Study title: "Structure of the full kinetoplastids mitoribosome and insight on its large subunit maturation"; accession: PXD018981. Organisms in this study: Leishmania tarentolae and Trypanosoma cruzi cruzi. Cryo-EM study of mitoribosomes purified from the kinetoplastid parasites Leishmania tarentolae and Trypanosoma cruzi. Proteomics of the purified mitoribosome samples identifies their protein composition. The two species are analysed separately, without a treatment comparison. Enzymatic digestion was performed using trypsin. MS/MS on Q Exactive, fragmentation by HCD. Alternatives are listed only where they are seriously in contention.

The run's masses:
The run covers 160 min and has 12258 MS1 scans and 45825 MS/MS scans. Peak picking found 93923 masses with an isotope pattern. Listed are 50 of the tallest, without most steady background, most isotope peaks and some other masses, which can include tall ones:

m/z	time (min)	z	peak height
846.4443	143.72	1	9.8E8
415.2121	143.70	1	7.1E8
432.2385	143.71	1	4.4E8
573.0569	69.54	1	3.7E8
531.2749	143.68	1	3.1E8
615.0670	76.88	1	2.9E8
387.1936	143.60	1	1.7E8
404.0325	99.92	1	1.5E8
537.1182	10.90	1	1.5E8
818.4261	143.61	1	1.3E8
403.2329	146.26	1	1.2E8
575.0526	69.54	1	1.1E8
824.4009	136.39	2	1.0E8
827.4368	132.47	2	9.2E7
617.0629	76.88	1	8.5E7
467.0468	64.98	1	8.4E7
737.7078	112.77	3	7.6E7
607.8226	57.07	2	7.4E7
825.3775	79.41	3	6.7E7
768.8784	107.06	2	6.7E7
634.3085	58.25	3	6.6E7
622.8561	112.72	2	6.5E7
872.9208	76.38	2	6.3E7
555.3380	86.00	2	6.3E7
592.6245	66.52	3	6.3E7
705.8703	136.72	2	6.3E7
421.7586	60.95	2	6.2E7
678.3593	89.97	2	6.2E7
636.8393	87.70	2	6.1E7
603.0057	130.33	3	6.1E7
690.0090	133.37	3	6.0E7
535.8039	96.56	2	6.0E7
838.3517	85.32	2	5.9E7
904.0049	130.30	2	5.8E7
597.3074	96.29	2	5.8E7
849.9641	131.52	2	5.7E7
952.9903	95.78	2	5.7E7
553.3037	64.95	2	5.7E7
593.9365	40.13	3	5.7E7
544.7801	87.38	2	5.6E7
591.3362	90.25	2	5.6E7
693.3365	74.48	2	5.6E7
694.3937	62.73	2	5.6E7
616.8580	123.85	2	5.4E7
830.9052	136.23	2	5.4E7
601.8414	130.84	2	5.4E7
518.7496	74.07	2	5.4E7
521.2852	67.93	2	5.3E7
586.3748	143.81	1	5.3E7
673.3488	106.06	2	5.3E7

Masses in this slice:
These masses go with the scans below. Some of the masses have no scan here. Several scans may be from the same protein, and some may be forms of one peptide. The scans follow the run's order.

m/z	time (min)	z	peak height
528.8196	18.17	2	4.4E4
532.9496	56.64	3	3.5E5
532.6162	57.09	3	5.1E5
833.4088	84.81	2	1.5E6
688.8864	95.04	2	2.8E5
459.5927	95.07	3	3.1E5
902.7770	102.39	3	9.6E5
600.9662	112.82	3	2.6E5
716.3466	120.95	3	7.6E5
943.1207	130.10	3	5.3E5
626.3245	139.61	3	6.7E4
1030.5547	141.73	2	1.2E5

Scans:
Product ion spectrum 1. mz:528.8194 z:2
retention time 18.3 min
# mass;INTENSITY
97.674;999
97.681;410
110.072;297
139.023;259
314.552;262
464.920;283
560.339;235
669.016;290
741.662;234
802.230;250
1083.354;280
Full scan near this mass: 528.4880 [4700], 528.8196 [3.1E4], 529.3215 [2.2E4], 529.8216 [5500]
Possible sequences:
1. VVTFLGHKR (uncertain, 60%)
Assigned peaks:
ion	m/z
immonium H	110.072
b5+	560.339

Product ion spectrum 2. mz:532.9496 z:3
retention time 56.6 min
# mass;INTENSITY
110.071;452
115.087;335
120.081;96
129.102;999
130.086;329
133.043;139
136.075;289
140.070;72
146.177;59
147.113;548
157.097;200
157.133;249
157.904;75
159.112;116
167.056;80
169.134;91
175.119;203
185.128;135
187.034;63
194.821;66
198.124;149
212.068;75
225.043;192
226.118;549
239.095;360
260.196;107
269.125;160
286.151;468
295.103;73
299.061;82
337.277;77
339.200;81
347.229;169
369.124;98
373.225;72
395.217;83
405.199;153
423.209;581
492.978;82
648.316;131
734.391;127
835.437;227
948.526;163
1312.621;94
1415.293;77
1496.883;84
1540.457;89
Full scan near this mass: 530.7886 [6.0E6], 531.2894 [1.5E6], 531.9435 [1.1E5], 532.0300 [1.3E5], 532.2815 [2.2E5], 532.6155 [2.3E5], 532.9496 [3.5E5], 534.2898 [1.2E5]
Possible sequences:
1. ERHPQLTQC(+57.02)VSLK via the M+1 peak (secure, 99%)
Assigned peaks:
ion	m/z
immonium H	110.071
y1-H2O+	129.102
y1-NH3+	130.086
immonium C(cam)	133.043
y1+	147.113
int. PQ-CO	198.124
int. PQ	226.118
y2+	260.196
b2-NH3+	269.125
b2+	286.151
y3+	347.229
a3+	395.217
b3-H2O+	405.199
b3+	423.209
b5+	648.316
y6+	734.391
y7+	835.437
y8+	948.526

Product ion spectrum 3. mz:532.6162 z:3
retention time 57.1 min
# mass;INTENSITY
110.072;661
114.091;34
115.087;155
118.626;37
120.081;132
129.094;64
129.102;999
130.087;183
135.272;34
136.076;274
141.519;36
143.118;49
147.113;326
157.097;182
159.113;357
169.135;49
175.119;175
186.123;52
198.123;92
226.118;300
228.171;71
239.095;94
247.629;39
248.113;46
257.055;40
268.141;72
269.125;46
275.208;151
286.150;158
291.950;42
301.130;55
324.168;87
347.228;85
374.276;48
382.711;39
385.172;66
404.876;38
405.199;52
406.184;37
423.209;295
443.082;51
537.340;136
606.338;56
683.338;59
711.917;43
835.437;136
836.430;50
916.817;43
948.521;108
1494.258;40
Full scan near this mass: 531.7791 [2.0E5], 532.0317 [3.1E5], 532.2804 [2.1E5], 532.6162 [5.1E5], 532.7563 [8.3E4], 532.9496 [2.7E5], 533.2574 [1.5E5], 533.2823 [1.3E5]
Possible sequences:
1. ERHPQLTQC(+57.02)VSLK (secure, 99%)
Assigned peaks:
ion	m/z
immonium H	110.072
y1-H2O+	129.102
y1-NH3+	130.087
y1+	147.113
b2-H2O+	268.141
b2-NH3+	269.125
b2+	286.150
y3+	347.228
b3-H2O+	405.199
b3-NH3+	406.184
b3+	423.209
y5+	606.338
y7+	835.437
y8+	948.521

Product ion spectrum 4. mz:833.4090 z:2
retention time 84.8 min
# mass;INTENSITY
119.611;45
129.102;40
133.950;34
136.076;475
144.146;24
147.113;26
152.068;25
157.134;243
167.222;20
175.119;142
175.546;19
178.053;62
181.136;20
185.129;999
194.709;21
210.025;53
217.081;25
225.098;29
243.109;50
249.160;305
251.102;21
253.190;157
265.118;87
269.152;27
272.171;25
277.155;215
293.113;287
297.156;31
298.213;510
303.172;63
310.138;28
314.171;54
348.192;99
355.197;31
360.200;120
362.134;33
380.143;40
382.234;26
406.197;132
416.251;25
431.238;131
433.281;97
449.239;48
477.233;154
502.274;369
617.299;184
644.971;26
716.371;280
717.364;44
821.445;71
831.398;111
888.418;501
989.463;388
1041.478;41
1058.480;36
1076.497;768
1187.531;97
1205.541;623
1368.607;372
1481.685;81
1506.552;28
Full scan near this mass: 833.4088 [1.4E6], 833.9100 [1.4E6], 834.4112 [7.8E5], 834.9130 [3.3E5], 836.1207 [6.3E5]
Possible sequences:
1. IALYESTGDVDAAGQR (secure, 99%)
Assigned peaks:
ion	m/z
immonium Y	136.076
a2+	157.134
y1+	175.119
b2+	185.129
int. ES	217.081
int. LY-CO	249.160
int. YE-CO	265.118
int. LY	277.155
int. YE	293.113
b3+	298.213
int. ALY	348.192
y3+	360.200
int. YES-H2O	362.134
int. YES	380.143
int. LYE	406.197
y4+	431.238
int. ALYE	477.233
y5+	502.274
y6+	617.299
y7+	716.371
y8+	831.398
y9+	888.418
y10+	989.463
y11-H2O+	1058.480
y11+	1076.497
y12-H2O+	1187.531
y12+	1205.541
y13+	1368.607
y14+	1481.685

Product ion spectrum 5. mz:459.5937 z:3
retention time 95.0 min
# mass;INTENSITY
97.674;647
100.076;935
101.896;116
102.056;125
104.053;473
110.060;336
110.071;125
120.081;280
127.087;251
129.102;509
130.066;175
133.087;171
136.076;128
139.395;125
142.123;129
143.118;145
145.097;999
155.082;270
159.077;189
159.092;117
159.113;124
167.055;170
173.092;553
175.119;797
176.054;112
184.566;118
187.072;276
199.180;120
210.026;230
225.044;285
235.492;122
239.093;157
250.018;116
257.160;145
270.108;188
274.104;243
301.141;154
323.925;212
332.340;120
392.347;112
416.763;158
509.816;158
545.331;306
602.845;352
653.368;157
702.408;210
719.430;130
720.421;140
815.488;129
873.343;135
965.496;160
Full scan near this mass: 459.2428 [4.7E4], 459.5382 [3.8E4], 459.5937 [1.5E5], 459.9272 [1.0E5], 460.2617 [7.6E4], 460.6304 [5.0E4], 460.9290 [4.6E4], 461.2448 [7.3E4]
Possible sequences:
1. ATDASVLAFAVRR (secure, 99%)
Assigned peaks:
ion	m/z
immonium F	120.081
a2+	145.097
b2-H2O+	155.082
b2+	173.092
y1+	175.119
b3-H2O+	270.108
int. DAS	274.104
y7++	416.763
y9++	509.816
y10++	545.331
y11++	602.845
y12++	653.368
y6-NH3+	702.408
y6+	719.430
y7-NH3+	815.488

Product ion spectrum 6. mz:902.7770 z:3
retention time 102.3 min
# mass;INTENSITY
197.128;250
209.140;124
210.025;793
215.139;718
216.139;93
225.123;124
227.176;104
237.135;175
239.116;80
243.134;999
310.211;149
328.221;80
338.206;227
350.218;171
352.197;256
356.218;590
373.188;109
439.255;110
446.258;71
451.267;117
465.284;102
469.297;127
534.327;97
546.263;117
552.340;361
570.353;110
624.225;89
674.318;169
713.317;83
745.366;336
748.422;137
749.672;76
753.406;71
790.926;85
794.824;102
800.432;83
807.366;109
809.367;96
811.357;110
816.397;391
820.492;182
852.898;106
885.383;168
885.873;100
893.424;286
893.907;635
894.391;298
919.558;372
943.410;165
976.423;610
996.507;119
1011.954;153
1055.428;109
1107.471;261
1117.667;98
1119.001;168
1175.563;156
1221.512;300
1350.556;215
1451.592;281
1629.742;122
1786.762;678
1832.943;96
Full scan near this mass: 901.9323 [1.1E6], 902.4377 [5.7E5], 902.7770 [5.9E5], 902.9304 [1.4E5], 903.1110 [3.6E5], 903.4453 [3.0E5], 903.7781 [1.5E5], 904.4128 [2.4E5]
Possible sequences: not identified
Seems to contain ions of: ELLLTLHVPTHTENMC(+57.02)AAQNQER (3+, m/z 902.44): b2+ 243.134, b3+ 356.218, y4+ 546.263, b5+ 570.353, y5+ 674.318, y7+ 816.397, b7+ 820.492, b8+ 919.558, y8+ 976.423, y9+ 1107.471, b10+ 1117.667, y10+ 1221.512, y11+ 1350.556, y12+ 1451.592, y15+ 1786.762

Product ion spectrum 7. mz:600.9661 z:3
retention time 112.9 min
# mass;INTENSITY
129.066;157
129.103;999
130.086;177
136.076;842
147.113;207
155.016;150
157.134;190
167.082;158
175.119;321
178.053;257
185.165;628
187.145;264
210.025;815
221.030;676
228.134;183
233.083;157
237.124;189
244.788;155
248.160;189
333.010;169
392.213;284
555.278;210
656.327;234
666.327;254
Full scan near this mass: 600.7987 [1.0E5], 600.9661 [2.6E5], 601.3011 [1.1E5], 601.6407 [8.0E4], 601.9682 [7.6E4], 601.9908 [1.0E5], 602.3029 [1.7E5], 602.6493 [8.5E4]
Possible sequences: unknown

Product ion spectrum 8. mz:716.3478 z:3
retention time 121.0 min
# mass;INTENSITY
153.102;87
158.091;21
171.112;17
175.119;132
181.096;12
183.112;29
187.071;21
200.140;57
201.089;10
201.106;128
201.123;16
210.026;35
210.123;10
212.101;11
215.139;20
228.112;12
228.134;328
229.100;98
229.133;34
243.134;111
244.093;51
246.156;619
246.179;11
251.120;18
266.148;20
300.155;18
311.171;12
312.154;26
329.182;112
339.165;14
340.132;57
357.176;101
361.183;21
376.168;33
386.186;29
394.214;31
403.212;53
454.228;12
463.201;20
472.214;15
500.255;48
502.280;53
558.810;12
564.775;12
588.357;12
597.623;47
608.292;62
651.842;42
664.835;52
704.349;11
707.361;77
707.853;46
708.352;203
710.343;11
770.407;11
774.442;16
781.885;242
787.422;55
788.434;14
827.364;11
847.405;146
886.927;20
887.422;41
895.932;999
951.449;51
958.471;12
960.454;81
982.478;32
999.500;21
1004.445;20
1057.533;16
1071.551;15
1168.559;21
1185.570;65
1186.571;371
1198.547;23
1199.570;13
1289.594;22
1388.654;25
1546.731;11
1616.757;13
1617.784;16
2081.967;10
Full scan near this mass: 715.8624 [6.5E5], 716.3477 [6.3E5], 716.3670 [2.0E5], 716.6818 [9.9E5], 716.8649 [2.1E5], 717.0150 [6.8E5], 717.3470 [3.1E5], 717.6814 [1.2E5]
Possible sequences:
1. GGLEPMFSLSEPDREVPMR (secure, 99%)
Assigned peaks:
ion	m/z
y1-NH3+	158.091
int. GL	171.112
y1+	175.119
int. SL-H2O	183.112
a3+	200.140
int. PM-CO	201.106
int. SL	201.123
b3-H2O+	210.123
b3+	228.134
int. PM	229.100
y4-NH3++	243.134
int. GLE	300.155
a4+	329.182
b4-H2O+	339.165
b4+	357.176
int. PMF	376.168
y3-NH3+	386.186
y6++	394.214
y3+	403.212
b5+	454.228
int. PMFS	463.201
y8++	500.255
y4+	502.280
y9++	564.775
y10++	608.292
y11++	664.835
y12++	708.352
parent-H2O+++	710.343
y13++	781.885
y6+	787.422
y14++	847.405
y15-H2O++	886.927
y15-NH3++	887.422
y15++	895.932
y16-H2O++	951.449
y16++	960.454
y8-NH3+	982.478
y8+	999.500
y10-NH3+	1198.547

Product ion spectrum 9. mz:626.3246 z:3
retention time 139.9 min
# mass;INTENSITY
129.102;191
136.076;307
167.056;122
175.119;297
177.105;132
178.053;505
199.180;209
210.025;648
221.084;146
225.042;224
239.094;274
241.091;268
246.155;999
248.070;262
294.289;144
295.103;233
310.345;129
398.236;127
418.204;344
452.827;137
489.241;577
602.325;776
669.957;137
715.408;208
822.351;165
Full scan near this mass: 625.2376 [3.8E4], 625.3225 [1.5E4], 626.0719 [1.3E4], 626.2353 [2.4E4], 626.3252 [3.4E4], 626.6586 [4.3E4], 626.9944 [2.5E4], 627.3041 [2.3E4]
Possible sequences:
1. SC(+57.02)IEQGFLNLLLAGDAR (secure, 99%)
Assigned peaks:
ion	m/z
y1+	175.119
y2+	246.155
b2+	248.070
y4+	418.204
y5+	489.241
y6+	602.325
y7+	715.408
b7+	822.351

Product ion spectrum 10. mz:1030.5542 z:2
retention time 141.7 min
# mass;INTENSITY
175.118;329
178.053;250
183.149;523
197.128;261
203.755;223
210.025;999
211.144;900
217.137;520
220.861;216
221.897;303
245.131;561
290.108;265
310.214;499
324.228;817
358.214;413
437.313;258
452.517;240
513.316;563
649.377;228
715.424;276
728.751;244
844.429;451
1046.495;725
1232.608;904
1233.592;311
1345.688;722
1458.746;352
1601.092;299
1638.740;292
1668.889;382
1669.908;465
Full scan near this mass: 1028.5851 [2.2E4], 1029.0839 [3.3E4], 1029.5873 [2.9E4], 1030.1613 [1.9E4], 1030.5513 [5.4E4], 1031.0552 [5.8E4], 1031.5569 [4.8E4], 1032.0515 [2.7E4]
Possible sequences:
1. MLFPLLLSVSDAEMPQIR (secure, 99%)
Assigned peaks:
ion	m/z
y1+	175.118
int. PL-CO	183.149
int. PL	211.144
a2+	217.137
b2+	245.131
int. PLL	324.228
int. LFP	358.214
int. PLLL	437.313
y4+	513.316
b6+	715.424
y7+	844.429
y9+	1046.495
y11+	1232.608
y12+	1345.688
y13+	1458.746
y15+	1668.889

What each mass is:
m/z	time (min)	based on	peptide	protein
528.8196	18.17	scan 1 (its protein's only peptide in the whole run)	VVTFLGHKR (uncertain)	Putative Na/H antiporter-like protein (A0A2V2UKF5), if the peptide is right (rests on one peptide)
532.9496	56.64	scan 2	ERHPQLTQC(+57.02)VSLK via the M+1 peak	SET domain-containing protein (A0A640KFW5)
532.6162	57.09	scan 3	ERHPQLTQC(+57.02)VSLK	SET domain-containing protein (A0A640KFW5)
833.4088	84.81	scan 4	IALYESTGDVDAAGQR	SET domain-containing protein (A0A640KFW5)
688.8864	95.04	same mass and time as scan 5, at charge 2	ATDASVLAFAVRR	SET domain-containing protein (A0A640KFW5)
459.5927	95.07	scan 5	ATDASVLAFAVRR	SET domain-containing protein (A0A640KFW5)
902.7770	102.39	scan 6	unlabelled	-
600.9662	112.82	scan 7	unlabelled	-
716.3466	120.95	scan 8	GGLEPMFSLSEPDREVPMR	SET domain-containing protein (A0A640KFW5)
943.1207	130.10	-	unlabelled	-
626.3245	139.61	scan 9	SC(+57.02)IEQGFLNLLLAGDAR	SET domain-containing protein (A0A640KFW5)
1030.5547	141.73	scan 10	MLFPLLLSVSDAEMPQIR	SET domain-containing protein (A0A640KFW5)

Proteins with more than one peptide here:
- Scans 2, 3, 4, 5, 8, 9 and 10: 6 peptides of SET domain-containing protein (LtaPh_2111400, A0A640KFW5). These scans cover residues 417-432, 510-527, 580-592 and 632-680 of its 751 residues.